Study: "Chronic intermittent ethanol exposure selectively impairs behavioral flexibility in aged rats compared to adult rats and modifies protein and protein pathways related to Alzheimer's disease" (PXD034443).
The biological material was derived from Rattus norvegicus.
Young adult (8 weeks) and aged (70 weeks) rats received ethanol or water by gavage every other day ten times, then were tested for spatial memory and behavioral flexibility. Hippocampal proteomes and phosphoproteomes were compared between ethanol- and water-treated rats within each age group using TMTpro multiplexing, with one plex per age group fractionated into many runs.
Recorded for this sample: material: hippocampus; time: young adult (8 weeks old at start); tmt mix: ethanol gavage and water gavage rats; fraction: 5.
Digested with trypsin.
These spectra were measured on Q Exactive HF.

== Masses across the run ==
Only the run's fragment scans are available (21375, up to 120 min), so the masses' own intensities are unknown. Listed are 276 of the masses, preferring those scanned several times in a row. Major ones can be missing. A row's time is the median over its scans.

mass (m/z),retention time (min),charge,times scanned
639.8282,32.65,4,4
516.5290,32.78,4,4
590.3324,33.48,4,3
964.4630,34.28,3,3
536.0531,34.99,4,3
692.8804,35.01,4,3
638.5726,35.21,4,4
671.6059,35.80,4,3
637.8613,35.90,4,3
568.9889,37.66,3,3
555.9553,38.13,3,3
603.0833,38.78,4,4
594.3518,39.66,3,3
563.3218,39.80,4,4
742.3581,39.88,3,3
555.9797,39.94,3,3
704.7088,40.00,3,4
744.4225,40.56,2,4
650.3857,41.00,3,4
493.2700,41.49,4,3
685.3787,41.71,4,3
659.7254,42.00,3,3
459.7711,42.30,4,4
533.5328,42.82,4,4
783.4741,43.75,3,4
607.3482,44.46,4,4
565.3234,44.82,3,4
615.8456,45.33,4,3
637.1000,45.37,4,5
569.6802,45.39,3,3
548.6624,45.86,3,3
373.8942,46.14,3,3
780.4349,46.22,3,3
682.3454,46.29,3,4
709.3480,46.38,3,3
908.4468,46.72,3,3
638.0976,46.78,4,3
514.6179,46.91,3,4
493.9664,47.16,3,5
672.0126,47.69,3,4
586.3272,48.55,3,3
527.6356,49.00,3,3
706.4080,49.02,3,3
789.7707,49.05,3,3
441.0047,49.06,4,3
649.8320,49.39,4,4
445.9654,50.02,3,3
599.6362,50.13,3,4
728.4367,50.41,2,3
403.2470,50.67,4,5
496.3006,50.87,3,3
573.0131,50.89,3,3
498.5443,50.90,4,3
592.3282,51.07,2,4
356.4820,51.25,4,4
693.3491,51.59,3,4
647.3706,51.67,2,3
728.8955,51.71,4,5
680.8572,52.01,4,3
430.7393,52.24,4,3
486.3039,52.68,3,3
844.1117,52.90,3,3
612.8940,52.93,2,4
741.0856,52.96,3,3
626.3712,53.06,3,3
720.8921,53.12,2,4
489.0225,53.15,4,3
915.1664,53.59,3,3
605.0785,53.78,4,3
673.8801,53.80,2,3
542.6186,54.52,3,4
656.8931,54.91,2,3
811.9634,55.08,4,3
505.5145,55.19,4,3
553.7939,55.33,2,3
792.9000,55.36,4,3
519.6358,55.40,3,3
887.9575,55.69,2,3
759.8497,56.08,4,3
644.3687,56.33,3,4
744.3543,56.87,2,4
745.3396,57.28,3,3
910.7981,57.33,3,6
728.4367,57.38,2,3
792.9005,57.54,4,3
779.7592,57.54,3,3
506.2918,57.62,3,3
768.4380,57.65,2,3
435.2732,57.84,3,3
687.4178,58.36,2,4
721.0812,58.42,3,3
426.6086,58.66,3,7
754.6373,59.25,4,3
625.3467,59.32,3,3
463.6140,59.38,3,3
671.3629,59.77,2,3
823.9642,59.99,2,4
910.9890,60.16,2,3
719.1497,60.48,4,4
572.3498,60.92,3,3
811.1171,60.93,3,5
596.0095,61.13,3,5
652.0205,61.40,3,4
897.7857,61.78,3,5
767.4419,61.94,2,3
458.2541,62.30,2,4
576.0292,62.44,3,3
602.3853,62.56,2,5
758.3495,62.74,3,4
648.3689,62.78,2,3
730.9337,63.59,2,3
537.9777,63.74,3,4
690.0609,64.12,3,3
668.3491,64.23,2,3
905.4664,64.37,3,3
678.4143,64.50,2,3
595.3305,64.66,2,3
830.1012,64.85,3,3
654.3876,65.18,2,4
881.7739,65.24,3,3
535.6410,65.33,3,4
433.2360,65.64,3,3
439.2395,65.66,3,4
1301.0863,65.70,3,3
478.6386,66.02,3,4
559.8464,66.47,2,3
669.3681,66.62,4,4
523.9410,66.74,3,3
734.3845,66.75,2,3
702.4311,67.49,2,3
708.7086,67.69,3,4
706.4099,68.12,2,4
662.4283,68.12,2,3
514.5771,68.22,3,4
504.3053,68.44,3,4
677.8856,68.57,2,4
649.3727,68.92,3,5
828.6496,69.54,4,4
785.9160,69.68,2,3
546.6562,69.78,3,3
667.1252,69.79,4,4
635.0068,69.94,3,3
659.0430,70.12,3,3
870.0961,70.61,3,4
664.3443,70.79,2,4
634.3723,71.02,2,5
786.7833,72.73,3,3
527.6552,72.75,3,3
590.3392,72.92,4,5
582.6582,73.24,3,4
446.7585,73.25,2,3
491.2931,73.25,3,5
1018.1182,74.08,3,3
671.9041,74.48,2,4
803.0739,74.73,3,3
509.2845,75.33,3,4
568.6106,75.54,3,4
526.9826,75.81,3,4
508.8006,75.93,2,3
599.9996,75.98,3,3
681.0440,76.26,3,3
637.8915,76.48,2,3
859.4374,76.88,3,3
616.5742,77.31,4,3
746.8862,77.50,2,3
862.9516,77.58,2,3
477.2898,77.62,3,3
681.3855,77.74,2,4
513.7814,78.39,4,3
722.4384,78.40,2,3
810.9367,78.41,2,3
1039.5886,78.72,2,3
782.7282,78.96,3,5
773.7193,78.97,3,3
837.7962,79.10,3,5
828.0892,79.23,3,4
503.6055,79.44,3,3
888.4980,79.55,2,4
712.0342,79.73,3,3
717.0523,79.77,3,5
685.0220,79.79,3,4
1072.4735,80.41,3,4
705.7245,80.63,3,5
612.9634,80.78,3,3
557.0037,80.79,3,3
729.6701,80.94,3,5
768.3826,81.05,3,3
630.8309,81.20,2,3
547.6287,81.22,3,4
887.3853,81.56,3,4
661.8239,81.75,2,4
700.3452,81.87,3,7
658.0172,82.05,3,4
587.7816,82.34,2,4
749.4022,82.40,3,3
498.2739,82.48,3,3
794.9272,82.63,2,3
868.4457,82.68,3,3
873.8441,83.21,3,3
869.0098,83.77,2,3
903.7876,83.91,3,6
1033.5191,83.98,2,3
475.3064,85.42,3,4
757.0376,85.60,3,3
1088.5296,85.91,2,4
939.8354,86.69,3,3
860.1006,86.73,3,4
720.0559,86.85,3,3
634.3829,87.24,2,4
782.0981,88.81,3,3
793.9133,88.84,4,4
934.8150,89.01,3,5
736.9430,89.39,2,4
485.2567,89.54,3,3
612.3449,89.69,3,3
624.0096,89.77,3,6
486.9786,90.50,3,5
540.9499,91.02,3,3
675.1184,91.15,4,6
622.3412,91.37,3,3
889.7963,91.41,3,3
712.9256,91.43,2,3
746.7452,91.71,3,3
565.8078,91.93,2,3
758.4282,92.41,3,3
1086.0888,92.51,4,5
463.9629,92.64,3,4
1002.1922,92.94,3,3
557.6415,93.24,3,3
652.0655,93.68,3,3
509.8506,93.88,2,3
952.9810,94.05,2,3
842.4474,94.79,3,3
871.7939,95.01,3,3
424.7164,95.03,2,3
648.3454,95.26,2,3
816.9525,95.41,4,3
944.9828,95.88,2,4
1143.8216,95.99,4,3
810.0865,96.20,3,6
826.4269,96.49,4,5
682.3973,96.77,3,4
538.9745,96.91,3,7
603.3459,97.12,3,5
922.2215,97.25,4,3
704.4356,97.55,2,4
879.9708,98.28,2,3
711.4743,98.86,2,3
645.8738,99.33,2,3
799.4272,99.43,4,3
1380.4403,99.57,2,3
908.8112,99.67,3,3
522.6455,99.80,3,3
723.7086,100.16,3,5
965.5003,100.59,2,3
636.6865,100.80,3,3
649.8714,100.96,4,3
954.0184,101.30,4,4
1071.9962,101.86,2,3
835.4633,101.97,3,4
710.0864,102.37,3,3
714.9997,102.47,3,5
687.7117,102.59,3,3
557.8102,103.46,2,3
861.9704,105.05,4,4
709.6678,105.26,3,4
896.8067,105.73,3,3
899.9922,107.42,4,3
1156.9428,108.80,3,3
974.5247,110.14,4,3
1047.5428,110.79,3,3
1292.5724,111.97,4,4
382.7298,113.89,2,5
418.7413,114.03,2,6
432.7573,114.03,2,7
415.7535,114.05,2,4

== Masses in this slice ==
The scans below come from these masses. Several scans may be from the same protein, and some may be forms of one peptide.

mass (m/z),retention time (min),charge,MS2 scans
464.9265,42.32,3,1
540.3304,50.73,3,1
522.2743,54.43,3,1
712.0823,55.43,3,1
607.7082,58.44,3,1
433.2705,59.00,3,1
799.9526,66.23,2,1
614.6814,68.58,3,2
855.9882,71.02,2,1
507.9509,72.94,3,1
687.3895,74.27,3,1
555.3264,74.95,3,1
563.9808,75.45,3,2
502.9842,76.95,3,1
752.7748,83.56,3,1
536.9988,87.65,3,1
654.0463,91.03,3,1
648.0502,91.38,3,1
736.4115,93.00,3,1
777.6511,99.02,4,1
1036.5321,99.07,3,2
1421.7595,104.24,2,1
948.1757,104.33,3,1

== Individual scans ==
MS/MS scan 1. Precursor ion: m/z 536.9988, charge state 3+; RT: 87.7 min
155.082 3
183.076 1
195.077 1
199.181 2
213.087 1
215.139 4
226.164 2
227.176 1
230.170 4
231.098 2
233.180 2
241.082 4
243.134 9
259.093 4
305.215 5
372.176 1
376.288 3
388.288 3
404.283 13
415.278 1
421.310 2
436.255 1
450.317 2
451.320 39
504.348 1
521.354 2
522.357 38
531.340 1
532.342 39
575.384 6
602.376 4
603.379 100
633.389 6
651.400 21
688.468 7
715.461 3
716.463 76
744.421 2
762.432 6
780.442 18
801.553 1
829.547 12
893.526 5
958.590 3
Ion assignments:
199.181: internal LL-28
215.139: internal LE-28
226.164: y1^2
227.176: internal LL
231.098: internal EE-28
241.082: internal EE-18
243.134: internal LE
259.093: internal EE
305.215: tag ion
372.176: internal LEE
376.288: a1
404.283: b1
451.320: y1
504.348: a2
522.357: y2
532.342: b2
575.384: a3
603.379: b3
633.389: y3-18
651.400: y3
688.468: a4
716.463: b4
762.432: y4-18
780.442: y4
801.553: a5
829.547: b5
893.526: y5
958.590: b6
Matches:
#1 (+304.21)-VQALLEEAK(+304.21) [near certain]

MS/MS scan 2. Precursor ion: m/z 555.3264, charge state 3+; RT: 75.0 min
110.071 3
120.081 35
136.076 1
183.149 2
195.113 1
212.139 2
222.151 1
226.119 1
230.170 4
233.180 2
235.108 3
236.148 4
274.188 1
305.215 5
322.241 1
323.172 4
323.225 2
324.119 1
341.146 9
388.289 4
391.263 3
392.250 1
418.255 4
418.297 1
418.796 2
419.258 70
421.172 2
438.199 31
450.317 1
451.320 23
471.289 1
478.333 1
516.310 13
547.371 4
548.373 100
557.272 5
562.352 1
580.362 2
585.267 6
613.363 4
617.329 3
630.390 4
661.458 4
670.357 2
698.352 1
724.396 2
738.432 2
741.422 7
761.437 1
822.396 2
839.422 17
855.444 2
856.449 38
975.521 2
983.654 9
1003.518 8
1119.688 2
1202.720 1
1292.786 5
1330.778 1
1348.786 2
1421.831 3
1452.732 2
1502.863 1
Ion assignments:
120.081: immonium F
195.113: internal PP
226.119: internal PQ
305.215: tag ion
323.172: internal PPQ
341.146: internal PQD
391.263: a1
419.258: b1
438.199: internal PPQD
451.320: y1
516.310: b2
548.373: y2
585.267: internal PPQDF
613.363: b3
661.458: y3
698.352: internal PPQDFL
724.396: b4-17
741.422: b4
839.422: b5-17
856.449: b5
975.521: a6
1003.518: b6
Matches:
#1 (+304.21)-NPPQDFLPK(+304.21) [near certain]

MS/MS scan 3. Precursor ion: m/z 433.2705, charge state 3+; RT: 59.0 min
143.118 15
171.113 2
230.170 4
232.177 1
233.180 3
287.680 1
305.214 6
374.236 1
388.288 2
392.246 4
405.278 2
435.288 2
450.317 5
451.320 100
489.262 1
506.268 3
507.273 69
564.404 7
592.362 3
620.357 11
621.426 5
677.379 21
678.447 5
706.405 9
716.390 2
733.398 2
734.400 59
Ion assignments:
143.118: internal LG-28
171.113: internal LG
305.214: tag ion
392.246: b1
451.320: y1
489.262: b2-18
507.273: b2
564.404: y2
592.362: a3
620.357: b3
621.426: y3
677.379: b4
678.447: y4
706.405: a5
716.390: b5-18
734.400: b5
Matches:
#1 (+304.21)-SDLGGIK(+304.21) [near certain]

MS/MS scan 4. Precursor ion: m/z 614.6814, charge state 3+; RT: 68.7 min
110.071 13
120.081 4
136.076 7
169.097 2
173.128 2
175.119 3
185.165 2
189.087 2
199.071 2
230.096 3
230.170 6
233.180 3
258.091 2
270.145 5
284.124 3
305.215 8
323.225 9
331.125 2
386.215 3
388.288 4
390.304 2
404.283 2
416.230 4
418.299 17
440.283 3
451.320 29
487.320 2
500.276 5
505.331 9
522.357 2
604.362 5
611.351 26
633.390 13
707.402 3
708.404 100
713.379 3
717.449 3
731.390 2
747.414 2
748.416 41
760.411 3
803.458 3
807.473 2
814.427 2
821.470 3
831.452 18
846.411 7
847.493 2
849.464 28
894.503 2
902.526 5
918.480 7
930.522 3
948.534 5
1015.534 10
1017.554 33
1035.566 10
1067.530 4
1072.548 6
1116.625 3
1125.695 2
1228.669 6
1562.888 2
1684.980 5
Ion assignments:
230.096: internal PC(+57.02)-28
258.091: internal PC(+57.02)
305.215: tag ion
331.125: internal SQD
390.304: a1
418.299: b1
451.320: y1
487.320: b2-18
505.331: b2
611.351: y2
633.390: b3
708.404: y3
731.390: b4-17
748.416: b4
807.473: y4
821.470: a5
831.452: b5-18
849.464: b5
894.503: y5
930.522: b6-18
948.534: b6
1017.554: b7-18
1035.566: b7
1116.625: b8-18
Matches:
#1 (+304.21)-LSQDTVSVPC(+57.02)K(+304.21) [near certain]

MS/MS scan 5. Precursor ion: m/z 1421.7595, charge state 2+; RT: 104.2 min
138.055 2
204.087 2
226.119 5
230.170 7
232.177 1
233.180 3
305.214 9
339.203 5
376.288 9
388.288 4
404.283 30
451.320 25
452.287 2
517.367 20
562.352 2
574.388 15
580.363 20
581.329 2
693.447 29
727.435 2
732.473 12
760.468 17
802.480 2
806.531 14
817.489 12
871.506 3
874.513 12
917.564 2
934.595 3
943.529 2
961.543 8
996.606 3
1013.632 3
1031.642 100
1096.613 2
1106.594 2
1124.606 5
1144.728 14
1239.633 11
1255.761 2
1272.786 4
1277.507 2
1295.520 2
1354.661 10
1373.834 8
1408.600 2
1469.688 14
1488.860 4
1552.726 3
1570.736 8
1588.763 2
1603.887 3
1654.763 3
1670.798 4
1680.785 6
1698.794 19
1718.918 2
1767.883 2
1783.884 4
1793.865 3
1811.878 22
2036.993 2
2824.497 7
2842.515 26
Ion assignments:
226.119: internal PQ
305.214: tag ion
339.203: internal QLP
376.288: a1
404.283: b1
451.320: y1
452.287: internal LPQI
517.367: b2
562.352: y2-18
574.388: b3
580.363: y2
581.329: internal PQILE
693.447: y3
732.473: a4
760.468: b4
806.531: y4
817.489: b5
874.513: b6
917.564: y5-17
934.595: y5
943.529: b7-18
961.543: b7
1013.632: y6-18
1031.642: y6
1096.613: a8
1106.594: b8-18
1124.606: b8
1144.728: y7
1239.633: b9
1255.761: y8-17
1272.786: y8
1354.661: b10
1373.834: y9
1469.688: b11
1488.860: y10
1552.726: b12-18
1570.736: b12
1603.887: y11
1670.798: a13
1680.785: b13-18
1698.794: b13
1718.918: y12
1783.884: a14
1793.865: b14-18
1811.878: b14
2036.993: b16
2842.515: precursor
Matches:
#1 (+304.21)-VLGWGGSYDDDTQLPQILEK(+304.21) [near certain]

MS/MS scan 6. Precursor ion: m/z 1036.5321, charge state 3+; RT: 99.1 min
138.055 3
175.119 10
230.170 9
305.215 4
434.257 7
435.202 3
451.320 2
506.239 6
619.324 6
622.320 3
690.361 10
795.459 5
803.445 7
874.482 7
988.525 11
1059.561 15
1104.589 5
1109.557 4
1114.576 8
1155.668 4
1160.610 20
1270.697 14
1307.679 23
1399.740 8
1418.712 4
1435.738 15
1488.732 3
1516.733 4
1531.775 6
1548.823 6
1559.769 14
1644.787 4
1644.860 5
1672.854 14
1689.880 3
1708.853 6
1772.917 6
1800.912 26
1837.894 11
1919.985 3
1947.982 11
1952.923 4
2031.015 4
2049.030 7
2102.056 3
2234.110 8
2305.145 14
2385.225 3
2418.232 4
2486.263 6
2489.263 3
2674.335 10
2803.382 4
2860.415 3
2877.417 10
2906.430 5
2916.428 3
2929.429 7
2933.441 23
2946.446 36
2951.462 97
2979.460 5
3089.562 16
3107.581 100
Ion assignments:
175.119: y1
305.215: tag ion
434.257: b1
435.202: y3
506.239: y4
619.324: y5
622.320: b3
690.361: y6
803.445: y7
874.482: y8
988.525: y9
1059.561: y10
1155.668: b5
1160.610: y11
1270.697: b6
1307.679: y12
1399.740: b7
1418.712: y13-17
1435.738: y13
1531.775: a8
1548.823: y14
1559.769: b8
1644.860: a9
1672.854: b9
1708.853: y15
1772.917: a10
1800.912: b10
1837.894: y16
1919.985: a11
1947.982: b11
1952.923: y17
2031.015: b12-18
2049.030: b12
2102.056: b13-18
2234.110: b14
2305.145: b15
2385.225: y18
2418.232: b16
2486.263: y19
2489.263: b17
2674.335: y21
2916.428: b21-17
3107.581: precursor
Matches:
#1 (+304.21)-EGMTK(+304.21)DEC(+57.02)LQFTANALALAMER [near certain]

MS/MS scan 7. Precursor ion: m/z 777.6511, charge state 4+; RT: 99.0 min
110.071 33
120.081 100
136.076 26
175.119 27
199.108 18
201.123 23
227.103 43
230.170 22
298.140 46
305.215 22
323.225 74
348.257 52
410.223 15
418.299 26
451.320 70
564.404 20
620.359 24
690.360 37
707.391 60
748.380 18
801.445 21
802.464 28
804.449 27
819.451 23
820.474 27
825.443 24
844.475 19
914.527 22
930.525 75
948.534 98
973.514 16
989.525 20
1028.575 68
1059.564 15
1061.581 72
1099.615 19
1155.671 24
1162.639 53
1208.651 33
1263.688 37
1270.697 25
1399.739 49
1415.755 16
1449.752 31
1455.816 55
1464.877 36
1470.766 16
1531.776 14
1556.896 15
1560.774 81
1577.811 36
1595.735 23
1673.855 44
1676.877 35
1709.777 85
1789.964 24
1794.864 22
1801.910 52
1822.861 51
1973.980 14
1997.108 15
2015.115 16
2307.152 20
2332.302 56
The same neutral mass as scan 6, in a different charge state and at about the same time. Recurring here: scan 6's b5, b6, b7, y1, y6 and y10.
Ion assignments:
120.081: immonium F
175.119: y1
305.215: tag ion
690.360: y6
1059.564: y10
1155.671: b5
1270.697: b6
1399.739: b7
Matches:
#1 (+304.21)-EGMTK(+304.21)DEC(+57.02)LQFTANALALAMER [very likely]

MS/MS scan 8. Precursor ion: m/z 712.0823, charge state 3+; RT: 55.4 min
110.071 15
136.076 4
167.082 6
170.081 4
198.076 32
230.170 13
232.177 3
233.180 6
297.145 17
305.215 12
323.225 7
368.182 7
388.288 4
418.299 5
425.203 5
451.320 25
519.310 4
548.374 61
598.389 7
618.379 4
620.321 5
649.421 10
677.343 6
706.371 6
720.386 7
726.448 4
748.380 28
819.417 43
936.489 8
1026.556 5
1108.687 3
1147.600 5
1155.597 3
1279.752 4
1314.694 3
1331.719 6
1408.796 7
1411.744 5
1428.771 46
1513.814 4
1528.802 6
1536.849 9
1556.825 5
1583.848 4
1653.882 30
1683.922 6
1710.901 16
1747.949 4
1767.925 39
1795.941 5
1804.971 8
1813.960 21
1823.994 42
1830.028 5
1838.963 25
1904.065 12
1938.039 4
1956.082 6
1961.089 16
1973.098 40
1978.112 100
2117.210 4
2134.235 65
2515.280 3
Ion assignments:
305.215: tag ion
418.299: b1
451.320: y1
598.389: y2
726.448: y3
1026.556: y6
1108.687: b4
1155.597: y7
1279.752: b6
1408.796: b7
1536.849: b8
1683.922: b9
2134.235: precursor
Matches:
#1 (+304.21)-LK(+304.21)EEGNEQFK(+304.21) [very likely]

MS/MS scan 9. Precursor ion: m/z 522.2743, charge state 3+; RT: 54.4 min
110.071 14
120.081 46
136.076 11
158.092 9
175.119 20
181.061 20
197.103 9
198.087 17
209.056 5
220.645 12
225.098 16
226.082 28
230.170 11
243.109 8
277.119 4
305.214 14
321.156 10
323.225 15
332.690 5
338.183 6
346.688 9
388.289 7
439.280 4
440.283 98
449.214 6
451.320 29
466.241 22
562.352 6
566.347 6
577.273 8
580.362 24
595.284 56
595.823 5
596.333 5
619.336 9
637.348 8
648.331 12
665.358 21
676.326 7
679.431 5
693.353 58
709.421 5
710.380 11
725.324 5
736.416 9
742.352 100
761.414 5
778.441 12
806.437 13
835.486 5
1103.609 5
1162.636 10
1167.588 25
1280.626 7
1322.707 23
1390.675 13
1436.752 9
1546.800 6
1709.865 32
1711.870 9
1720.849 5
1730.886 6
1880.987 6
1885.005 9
Ion assignments:
120.081: immonium F
136.076: immonium Y
158.092: y1-17
175.119: y1
305.214: tag ion
321.156: y2-17
338.183: y2
449.214: y3-17
466.241: y3
577.273: y4-18
595.284: y4
693.353: b3-17
710.380: b3
725.324: y5-17
742.352: y5
806.437: b4-17
Matches:
#1 (+304.21)-QNYLFEQYR [near certain]

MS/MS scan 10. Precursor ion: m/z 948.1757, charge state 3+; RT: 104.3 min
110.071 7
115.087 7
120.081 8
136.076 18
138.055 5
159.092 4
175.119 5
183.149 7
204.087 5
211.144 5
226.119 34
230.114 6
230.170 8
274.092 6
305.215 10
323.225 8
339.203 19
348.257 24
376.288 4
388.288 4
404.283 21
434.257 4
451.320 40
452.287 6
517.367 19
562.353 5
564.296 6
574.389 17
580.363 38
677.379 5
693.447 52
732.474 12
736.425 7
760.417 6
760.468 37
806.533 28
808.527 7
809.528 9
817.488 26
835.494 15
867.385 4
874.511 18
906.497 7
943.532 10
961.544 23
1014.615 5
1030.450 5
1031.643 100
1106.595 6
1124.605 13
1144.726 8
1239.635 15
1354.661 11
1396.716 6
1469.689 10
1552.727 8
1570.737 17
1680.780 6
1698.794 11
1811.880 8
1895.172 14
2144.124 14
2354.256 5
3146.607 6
Same neutral mass as scan 5, at another charge and at about the same time. Shared peaks include that scan's b13, b14, y1, y2, y3, y4, y6 and y7.
Ion assignments:
136.076: immonium Y
159.092: immonium W
183.149: internal LP-28
211.144: internal LP
226.119: internal PQ
230.114: internal TQ
305.215: tag ion
339.203: internal QLP
376.288: a1
404.283: b1
451.320: y1
452.287: internal LPQI
517.367: b2
562.353: y2-18
574.389: b3
580.363: y2
693.447: y3
732.474: a4
736.425: y10-17^2
760.468: b4
806.533: y4
817.488: b5
874.511: b6
943.532: b7-18
961.544: b7
1014.615: y6-17
1031.643: y6
1106.595: b8-18
1124.605: b8
1144.726: y7
1239.635: b9
1354.661: b10
1469.689: b11
1552.727: b12-18
1570.737: b12
1680.780: b13-18
1698.794: b13
1811.880: b14
Matches:
#1 (+304.21)-VLGWGGSYDDDTQLPQILEK(+304.21) [near certain]

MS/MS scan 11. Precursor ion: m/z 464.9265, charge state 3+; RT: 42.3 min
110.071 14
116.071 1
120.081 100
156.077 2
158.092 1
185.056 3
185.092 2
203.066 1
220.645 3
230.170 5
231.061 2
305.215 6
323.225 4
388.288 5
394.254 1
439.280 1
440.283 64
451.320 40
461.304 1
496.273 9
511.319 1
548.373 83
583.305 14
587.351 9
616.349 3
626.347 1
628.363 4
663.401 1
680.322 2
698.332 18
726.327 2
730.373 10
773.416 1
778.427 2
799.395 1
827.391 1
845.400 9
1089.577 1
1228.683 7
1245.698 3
Ion assignments: no assignments
Matches: not identified

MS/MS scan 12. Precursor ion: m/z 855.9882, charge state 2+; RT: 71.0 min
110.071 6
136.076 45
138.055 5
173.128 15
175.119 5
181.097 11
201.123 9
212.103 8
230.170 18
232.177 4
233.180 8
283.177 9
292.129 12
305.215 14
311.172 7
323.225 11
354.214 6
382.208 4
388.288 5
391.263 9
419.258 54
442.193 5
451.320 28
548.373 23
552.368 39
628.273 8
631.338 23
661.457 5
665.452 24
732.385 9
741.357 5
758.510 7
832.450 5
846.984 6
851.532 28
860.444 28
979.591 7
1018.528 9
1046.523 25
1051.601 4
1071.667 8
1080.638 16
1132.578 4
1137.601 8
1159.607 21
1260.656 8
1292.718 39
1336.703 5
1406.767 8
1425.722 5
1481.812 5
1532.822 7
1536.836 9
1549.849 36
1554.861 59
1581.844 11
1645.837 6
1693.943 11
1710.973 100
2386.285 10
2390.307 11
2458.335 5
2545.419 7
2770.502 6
Ion assignments:
305.215: tag ion
391.263: a1
419.258: b1
442.193: internal PDTQ
451.320: y1
552.368: y2
628.273: internal PDTQW
631.338: b3
665.452: y3
732.385: b4
741.357: internal PDTQWI
832.450: a5
846.984: precursor-18^2
851.532: y4
860.444: b5
979.591: y5
1018.528: a6
1046.523: b6
1080.638: y6
1159.607: b7
1260.656: b8
1292.718: y8
1710.973: precursor
Matches:
#1 (+304.21)-NPDTQWITK(+304.21) [near certain]

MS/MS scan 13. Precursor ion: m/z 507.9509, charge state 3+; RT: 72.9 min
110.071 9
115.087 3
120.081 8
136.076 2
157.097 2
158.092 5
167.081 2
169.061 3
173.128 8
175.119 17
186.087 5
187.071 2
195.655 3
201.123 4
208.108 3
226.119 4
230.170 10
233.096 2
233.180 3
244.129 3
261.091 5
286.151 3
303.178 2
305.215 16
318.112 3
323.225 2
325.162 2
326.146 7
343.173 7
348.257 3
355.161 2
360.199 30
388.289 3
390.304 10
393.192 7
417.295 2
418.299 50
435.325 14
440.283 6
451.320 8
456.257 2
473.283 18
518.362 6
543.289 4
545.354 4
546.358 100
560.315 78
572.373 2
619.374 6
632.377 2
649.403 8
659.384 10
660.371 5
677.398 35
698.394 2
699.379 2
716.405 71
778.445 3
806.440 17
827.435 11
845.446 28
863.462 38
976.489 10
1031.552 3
Ion assignments:
157.097: internal GV
158.092: y1-17
169.061: internal EG-18
173.128: internal SL-28
175.119: y1
186.087: internal GQ
187.071: internal EG
201.123: internal SL
226.119: internal GVS-18
233.096: internal ME-28
244.129: internal GVS
261.091: internal ME
286.151: y2-17
303.178: y2
305.215: tag ion
318.112: internal MEG
343.173: y3-17
360.199: y3
390.304: a1
418.299: b1
456.257: y4-17
473.283: y4
518.362: a2
543.289: y5-17
546.358: b2
560.315: y5
649.403: a3
659.384: y6
660.371: b3-17
677.398: b3
698.394: y7-18
699.379: y7-17
716.405: y7
778.445: a4
806.440: b4
827.435: y8-18
845.446: y8
863.462: b5
976.489: y9
1031.552: b7-18
Matches:
#1 (+304.21)-LQMEGVSLGQR [near certain]

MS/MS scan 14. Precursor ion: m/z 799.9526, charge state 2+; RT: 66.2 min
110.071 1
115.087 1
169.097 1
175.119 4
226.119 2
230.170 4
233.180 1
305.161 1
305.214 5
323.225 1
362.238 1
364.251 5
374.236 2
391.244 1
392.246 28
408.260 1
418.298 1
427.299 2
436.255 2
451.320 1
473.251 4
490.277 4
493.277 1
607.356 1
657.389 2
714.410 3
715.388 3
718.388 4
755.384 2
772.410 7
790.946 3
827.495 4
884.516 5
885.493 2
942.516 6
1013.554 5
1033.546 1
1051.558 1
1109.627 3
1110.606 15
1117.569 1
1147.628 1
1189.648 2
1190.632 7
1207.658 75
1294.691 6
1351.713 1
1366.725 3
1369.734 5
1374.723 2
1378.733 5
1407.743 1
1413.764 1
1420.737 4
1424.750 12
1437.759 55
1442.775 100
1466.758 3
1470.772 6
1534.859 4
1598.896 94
Ion assignments:
175.119: y1
226.119: internal PAG
305.161: y2-17
305.214: tag ion
364.251: a1
392.246: b1
436.255: internal PPAGL
473.251: y4-17
490.277: y4
493.277: internal PPAGLG
657.389: b4
714.410: b5
715.388: y6
755.384: y7-17
772.410: y7
790.946: precursor-18^2
827.495: b6
884.516: b7
885.493: y8
942.516: y9
1013.554: y10
1109.627: b9
1110.606: y11
1189.648: b10-17
1190.632: y12-17
1207.658: y12
1598.896: precursor
Matches:
#1 (+304.21)-SPPAGLGPQPAFR [near certain]

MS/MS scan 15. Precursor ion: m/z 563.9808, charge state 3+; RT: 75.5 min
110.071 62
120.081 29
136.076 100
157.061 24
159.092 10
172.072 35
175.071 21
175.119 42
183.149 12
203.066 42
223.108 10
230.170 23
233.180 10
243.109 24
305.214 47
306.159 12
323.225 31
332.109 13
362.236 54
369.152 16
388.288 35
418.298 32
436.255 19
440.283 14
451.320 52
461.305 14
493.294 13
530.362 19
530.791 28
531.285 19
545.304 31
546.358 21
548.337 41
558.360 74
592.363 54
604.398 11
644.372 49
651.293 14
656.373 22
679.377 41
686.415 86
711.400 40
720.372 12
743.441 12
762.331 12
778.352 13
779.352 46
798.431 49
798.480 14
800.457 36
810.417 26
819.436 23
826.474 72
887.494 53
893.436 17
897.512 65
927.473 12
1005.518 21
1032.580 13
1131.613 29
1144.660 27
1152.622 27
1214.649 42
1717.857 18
Ion assignments:
175.119: y1
305.214: tag ion
306.159: y2
362.236: b1
530.362: a3
558.360: b3
686.415: b4
778.352: y6
Matches:
#1 (+304.21)-GPVQLIQQSEMR [near certain]

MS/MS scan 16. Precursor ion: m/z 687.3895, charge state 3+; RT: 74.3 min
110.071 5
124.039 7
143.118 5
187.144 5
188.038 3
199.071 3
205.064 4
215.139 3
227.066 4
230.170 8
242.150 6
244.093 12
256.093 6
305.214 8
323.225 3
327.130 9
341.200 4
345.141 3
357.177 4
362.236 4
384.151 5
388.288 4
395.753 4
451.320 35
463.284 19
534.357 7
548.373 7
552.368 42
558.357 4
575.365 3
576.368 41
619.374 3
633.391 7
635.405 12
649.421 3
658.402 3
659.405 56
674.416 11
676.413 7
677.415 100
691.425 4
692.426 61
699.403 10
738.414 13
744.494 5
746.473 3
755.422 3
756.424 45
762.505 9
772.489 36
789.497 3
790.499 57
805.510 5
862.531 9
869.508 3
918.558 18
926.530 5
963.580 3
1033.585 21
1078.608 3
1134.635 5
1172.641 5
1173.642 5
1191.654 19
Ion assignments:
187.144: internal TI-28
205.064: internal GM(+15.99)
215.139: internal TI
242.150: internal IQ
244.093: internal QD
305.214: tag ion
327.130: internal QDT-18
341.200: y3-18^2
345.141: internal QDT
357.177: internal IQD
362.236: b1
451.320: y1
463.284: b2
534.357: y2-18
548.373: a3
552.368: y2
558.357: b3-18
576.368: b3
635.405: y3-64
649.421: a4
659.405: b4-18
677.415: b4
692.426: y4-64
699.403: y3
738.414: y4-18
756.424: y4
762.505: a5
772.489: b5-18
790.499: b5
805.510: y5-64
862.531: y6-64
869.508: y5
918.558: b6
926.530: y6
963.580: y7-64
1033.585: b7
1078.608: y8-64
1134.635: b8
1173.642: b9-18
1191.654: b9
Matches:
#1 (+304.21)-GTITIQDTGIGM(+15.99)TK(+304.21) [near certain]

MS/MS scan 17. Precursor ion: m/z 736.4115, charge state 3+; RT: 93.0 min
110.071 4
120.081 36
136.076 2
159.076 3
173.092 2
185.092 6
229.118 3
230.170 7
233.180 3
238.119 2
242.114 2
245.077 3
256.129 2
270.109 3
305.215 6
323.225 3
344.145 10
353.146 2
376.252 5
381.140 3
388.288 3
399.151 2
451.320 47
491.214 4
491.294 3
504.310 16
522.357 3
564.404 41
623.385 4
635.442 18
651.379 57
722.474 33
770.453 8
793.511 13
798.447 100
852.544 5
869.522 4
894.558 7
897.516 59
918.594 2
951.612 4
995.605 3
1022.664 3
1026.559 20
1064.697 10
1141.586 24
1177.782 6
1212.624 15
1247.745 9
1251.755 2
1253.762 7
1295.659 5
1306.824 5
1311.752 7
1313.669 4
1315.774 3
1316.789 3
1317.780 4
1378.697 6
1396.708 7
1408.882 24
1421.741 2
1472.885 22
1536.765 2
Ion assignments:
120.081: immonium F
159.076: internal AS
173.092: internal AT
229.118: internal VE
245.077: internal ED
305.215: tag ion
344.145: internal VED
376.252: b1
451.320: y1
491.214: internal FVED
504.310: b2
564.404: y2
623.385: a3
635.442: y3
651.379: b3
722.474: y4
770.453: a4
793.511: y5
798.447: b4
869.522: a5
894.558: y6
897.516: b5
995.605: y7
1026.559: b6
1141.586: b7
1212.624: b8
1295.659: b9-18
1313.669: b9
1396.708: b10-18
Matches:
#1 (+304.21)-AQFFVEDATTASALK(+304.21) [near certain]

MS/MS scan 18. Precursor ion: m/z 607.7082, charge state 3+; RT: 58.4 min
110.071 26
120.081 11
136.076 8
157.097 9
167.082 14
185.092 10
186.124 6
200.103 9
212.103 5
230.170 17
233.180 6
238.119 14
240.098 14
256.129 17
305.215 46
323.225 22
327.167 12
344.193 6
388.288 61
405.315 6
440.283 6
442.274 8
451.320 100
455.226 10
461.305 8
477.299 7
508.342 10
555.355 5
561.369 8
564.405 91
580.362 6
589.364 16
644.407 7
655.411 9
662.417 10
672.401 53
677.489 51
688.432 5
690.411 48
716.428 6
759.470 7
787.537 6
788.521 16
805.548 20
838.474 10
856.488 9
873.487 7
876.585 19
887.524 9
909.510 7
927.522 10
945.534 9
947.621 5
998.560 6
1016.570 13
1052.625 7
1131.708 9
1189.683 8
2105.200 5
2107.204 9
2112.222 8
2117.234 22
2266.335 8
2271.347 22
Ion assignments:
157.097: internal PS-28
167.082: internal PS-18
185.092: internal PS
200.103: internal AQ
238.119: internal PSA-18
240.098: b2-18
256.129: internal PSA
305.215: tag ion
327.167: internal PSAA
451.320: y1
455.226: internal PSAAQ
561.369: internal QK(+304.21)
564.405: y2
662.417: a3
672.401: b3-18
677.489: y3
688.432: internal K(+304.21)PSA
690.411: b3
787.537: y4-18
788.521: y4-17
805.548: y4
856.488: b5-18
876.585: y5
927.522: b6-18
945.534: b6
947.621: y6
998.560: b7-18
1016.570: b7
1131.708: y8
Matches:
#1 EQK(+304.21)PSAAQLLK(+304.21) [near certain]

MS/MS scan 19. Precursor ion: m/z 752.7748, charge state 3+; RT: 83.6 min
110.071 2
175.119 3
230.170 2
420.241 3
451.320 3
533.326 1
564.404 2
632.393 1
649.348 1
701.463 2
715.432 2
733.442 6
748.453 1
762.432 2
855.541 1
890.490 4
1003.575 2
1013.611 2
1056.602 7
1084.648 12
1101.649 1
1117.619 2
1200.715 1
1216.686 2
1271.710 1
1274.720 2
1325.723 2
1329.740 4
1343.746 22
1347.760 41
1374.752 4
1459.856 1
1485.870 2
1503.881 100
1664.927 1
Ion assignments:
110.071: immonium H
451.320: y1
533.326: b2
564.404: y2
632.393: b3
701.463: y3
715.432: b4-18
733.442: b4
1056.602: y6
1101.649: b8
1200.715: b9
Matches:
#1 (+304.21)-LDVTPLTGVPEEHIK(+304.21) [very likely]

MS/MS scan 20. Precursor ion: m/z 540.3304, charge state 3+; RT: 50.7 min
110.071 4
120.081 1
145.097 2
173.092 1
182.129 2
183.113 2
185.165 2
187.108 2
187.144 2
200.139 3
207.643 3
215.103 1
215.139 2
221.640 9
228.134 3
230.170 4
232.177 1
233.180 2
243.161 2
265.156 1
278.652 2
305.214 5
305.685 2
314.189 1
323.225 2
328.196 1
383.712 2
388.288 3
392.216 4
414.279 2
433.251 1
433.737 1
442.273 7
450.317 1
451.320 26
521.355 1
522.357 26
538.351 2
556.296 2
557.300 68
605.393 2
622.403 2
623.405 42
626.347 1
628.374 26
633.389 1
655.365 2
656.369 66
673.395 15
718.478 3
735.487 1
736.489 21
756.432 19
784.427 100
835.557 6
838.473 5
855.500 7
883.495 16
Ion assignments:
110.071: immonium H
145.097: internal TA-28
173.092: internal TA
187.108: internal DV-28
187.144: internal LT-28
200.139: internal VQ-28
215.103: internal DV
215.139: internal LT
221.640: b1^2
228.134: internal VQ
305.214: tag ion
383.712: b4-18^2
414.279: a1
433.251: b5-18^2
433.737: b5-17^2
442.273: b1
451.320: y1
522.357: y2
557.300: b2
605.393: y3-18
623.405: y3
628.374: a3
656.369: b3
718.478: y4-18
736.489: y4
756.432: a4
784.427: b4
835.557: y5
855.500: a5
883.495: b5
Matches:
#1 (+304.21)-HDVQVLTAK(+304.21) [near certain]

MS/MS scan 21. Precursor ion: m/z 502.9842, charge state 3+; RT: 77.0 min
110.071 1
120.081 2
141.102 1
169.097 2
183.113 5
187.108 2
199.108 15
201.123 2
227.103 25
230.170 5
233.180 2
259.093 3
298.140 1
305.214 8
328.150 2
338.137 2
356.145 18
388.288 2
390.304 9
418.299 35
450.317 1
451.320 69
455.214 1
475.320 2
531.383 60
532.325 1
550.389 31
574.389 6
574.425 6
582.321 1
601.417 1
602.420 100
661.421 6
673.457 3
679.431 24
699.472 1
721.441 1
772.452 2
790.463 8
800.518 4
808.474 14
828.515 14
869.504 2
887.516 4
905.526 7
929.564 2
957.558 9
Ion assignments:
141.102: internal AP-28
169.097: internal AP
199.108: internal PE-28
227.103: internal PE
259.093: internal EE
298.140: internal APE
305.214: tag ion
338.137: internal PEE-18
356.145: internal PEE
390.304: a1
418.299: b1
451.320: y1
455.214: internal PEEV
531.383: b2
550.389: y2
574.425: a3
602.420: b3
661.421: y3-18
679.431: y3
699.472: b4
790.463: y4-18
800.518: a5
808.474: y4
828.515: b5
887.516: y5-18
905.526: y5
929.564: a6
957.558: b6
Matches:
#1 (+304.21)-LLAPEEVK(+304.21) [near certain]

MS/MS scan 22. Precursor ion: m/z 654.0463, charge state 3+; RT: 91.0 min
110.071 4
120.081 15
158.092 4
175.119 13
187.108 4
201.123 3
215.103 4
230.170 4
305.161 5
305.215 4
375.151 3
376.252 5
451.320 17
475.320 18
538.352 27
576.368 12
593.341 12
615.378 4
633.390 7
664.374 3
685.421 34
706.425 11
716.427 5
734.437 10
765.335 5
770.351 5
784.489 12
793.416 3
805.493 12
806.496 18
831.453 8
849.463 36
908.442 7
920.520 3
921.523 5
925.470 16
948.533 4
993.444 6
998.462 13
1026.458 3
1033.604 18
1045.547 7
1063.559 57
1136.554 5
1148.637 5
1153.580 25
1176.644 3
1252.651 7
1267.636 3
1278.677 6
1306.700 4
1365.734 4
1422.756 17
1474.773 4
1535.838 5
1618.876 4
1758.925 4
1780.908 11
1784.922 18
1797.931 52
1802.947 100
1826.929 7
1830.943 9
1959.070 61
Ion assignments:
120.081: immonium F
305.215: tag ion
375.151: internal TGTD
376.252: b1
451.320: y1
475.320: b2
538.352: y2
576.368: b3
615.378: b4-18
633.390: b4
664.374: y9^2
685.421: y3
716.427: b5-18
734.437: b5
784.489: y4
831.453: b6-18
849.463: b6
948.533: b7
1045.547: b8-18
1063.559: b8
1176.644: b9
Matches:
#1 (+304.21)-AVTGTDVDIVFSK(+304.21) [near certain]
Further peaks fit a co-eluting peptide: (+304.21)-YGREDLDVLGLTFR (3+), giving y1 175.119, y5 593.341, y6 706.425, y7 805.493, y8 920.520, b5 925.470, y9 1033.604, y10 1148.637, b7 1153.580, b8 1252.651, b9 1365.734, b10 1422.756, b11 1535.838

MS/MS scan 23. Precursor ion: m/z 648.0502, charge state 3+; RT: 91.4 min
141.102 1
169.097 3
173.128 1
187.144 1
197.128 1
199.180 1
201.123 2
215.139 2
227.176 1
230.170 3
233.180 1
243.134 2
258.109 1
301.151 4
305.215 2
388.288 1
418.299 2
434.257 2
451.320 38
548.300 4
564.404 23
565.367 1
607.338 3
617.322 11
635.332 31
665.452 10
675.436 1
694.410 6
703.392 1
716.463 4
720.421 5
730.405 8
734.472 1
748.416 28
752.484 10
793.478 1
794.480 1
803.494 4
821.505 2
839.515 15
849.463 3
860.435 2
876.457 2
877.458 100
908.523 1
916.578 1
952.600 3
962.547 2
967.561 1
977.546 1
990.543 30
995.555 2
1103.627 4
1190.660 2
Ion assignments:
173.128: internal SI-28
187.144: internal TI-28
197.128: internal TI-18
199.180: internal IL-28
201.123: internal SI
215.139: internal TI
227.176: internal IL
243.134: internal IE
305.215: tag ion
434.257: b1
451.320: y1
548.300: b2
564.404: y2
607.338: a3
617.322: b3-18
635.332: b3
665.452: y3
720.421: a4
730.405: b4-18
734.472: y4-18
748.416: b4
752.484: y4
821.505: y5-18
839.515: y5
849.463: a5
860.435: b5-17
877.458: b5
952.600: y6
962.547: a6
990.543: b6
1103.627: b7
1190.660: b8
Matches:
#1 (+304.21)-ENSIEILSSTIK(+304.21) [near certain]

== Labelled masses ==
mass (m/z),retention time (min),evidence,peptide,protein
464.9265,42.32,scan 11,unknown,-
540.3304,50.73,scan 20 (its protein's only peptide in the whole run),(+304.21)-HDVQVLTAK(+304.21),Cspg4 (rests on one peptide)
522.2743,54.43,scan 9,(+304.21)-QNYLFEQYR,Cars1
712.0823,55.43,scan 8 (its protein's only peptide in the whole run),(+304.21)-LK(+304.21)EEGNEQFK(+304.21),Ttc1 (rests on one peptide)
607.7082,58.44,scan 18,EQK(+304.21)PSAAQLLK(+304.21),Cars1
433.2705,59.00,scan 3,(+304.21)-SDLGGIK(+304.21),Ctsd
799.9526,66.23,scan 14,(+304.21)-SPPAGLGPQPAFR,Plxna1
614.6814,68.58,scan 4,(+304.21)-LSQDTVSVPC(+57.02)K(+304.21),Ctsd
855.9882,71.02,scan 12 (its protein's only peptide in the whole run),(+304.21)-NPDTQWITK(+304.21),Rpl15 (rests on one peptide)
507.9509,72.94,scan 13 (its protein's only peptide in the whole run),(+304.21)-LQMEGVSLGQR,Ttc38 (rests on one peptide)
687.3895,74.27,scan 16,(+304.21)-GTITIQDTGIGM(+15.99)TK(+304.21),Trap1
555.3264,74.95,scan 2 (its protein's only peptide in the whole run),(+304.21)-NPPQDFLPK(+304.21),Apool (rests on one peptide)
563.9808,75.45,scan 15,(+304.21)-GPVQLIQQSEMR,Kctd16
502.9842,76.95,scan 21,(+304.21)-LLAPEEVK(+304.21),Kctd16
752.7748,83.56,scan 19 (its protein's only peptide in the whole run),(+304.21)-LDVTPLTGVPEEHIK(+304.21),Ndufs4 (rests on one peptide)
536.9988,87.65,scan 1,(+304.21)-VQALLEEAK(+304.21),a variant or close relative of Cars1
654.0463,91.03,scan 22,(+304.21)-AVTGTDVDIVFSK(+304.21),Tppp3
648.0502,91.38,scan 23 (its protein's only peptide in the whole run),(+304.21)-ENSIEILSSTIK(+304.21),Czib (rests on one peptide)
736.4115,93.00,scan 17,(+304.21)-AQFFVEDATTASALK(+304.21),Nuclear RNA export factor 1 (A6HZT5)
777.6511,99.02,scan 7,(+304.21)-EGMTK(+304.21)DEC(+57.02)LQFTANALALAMER,Psmb6
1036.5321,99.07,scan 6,(+304.21)-EGMTK(+304.21)DEC(+57.02)LQFTANALALAMER,Psmb6
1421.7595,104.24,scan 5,(+304.21)-VLGWGGSYDDDTQLPQILEK(+304.21),Dgkh
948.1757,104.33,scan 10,(+304.21)-VLGWGGSYDDDTQLPQILEK(+304.21),Dgkh

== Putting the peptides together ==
- Scans 1, 9 and 18: 3 peptides of Cysteine--tRNA ligase, cytoplasmic (Cars1, A6HYC6) or of its close relatives.
- Scans 3 and 4: 2 peptides of Cathepsin D (Ctsd, P24268). These scans cover residues 151-168 of its 407 residues.
- Scans 15 and 21: 2 peptides of Potassium channel tetramerization domain containing 16 (Kctd16, A0ABK0M5I7). These scans cover residues 121-128 and 348-359 of its 427 residues.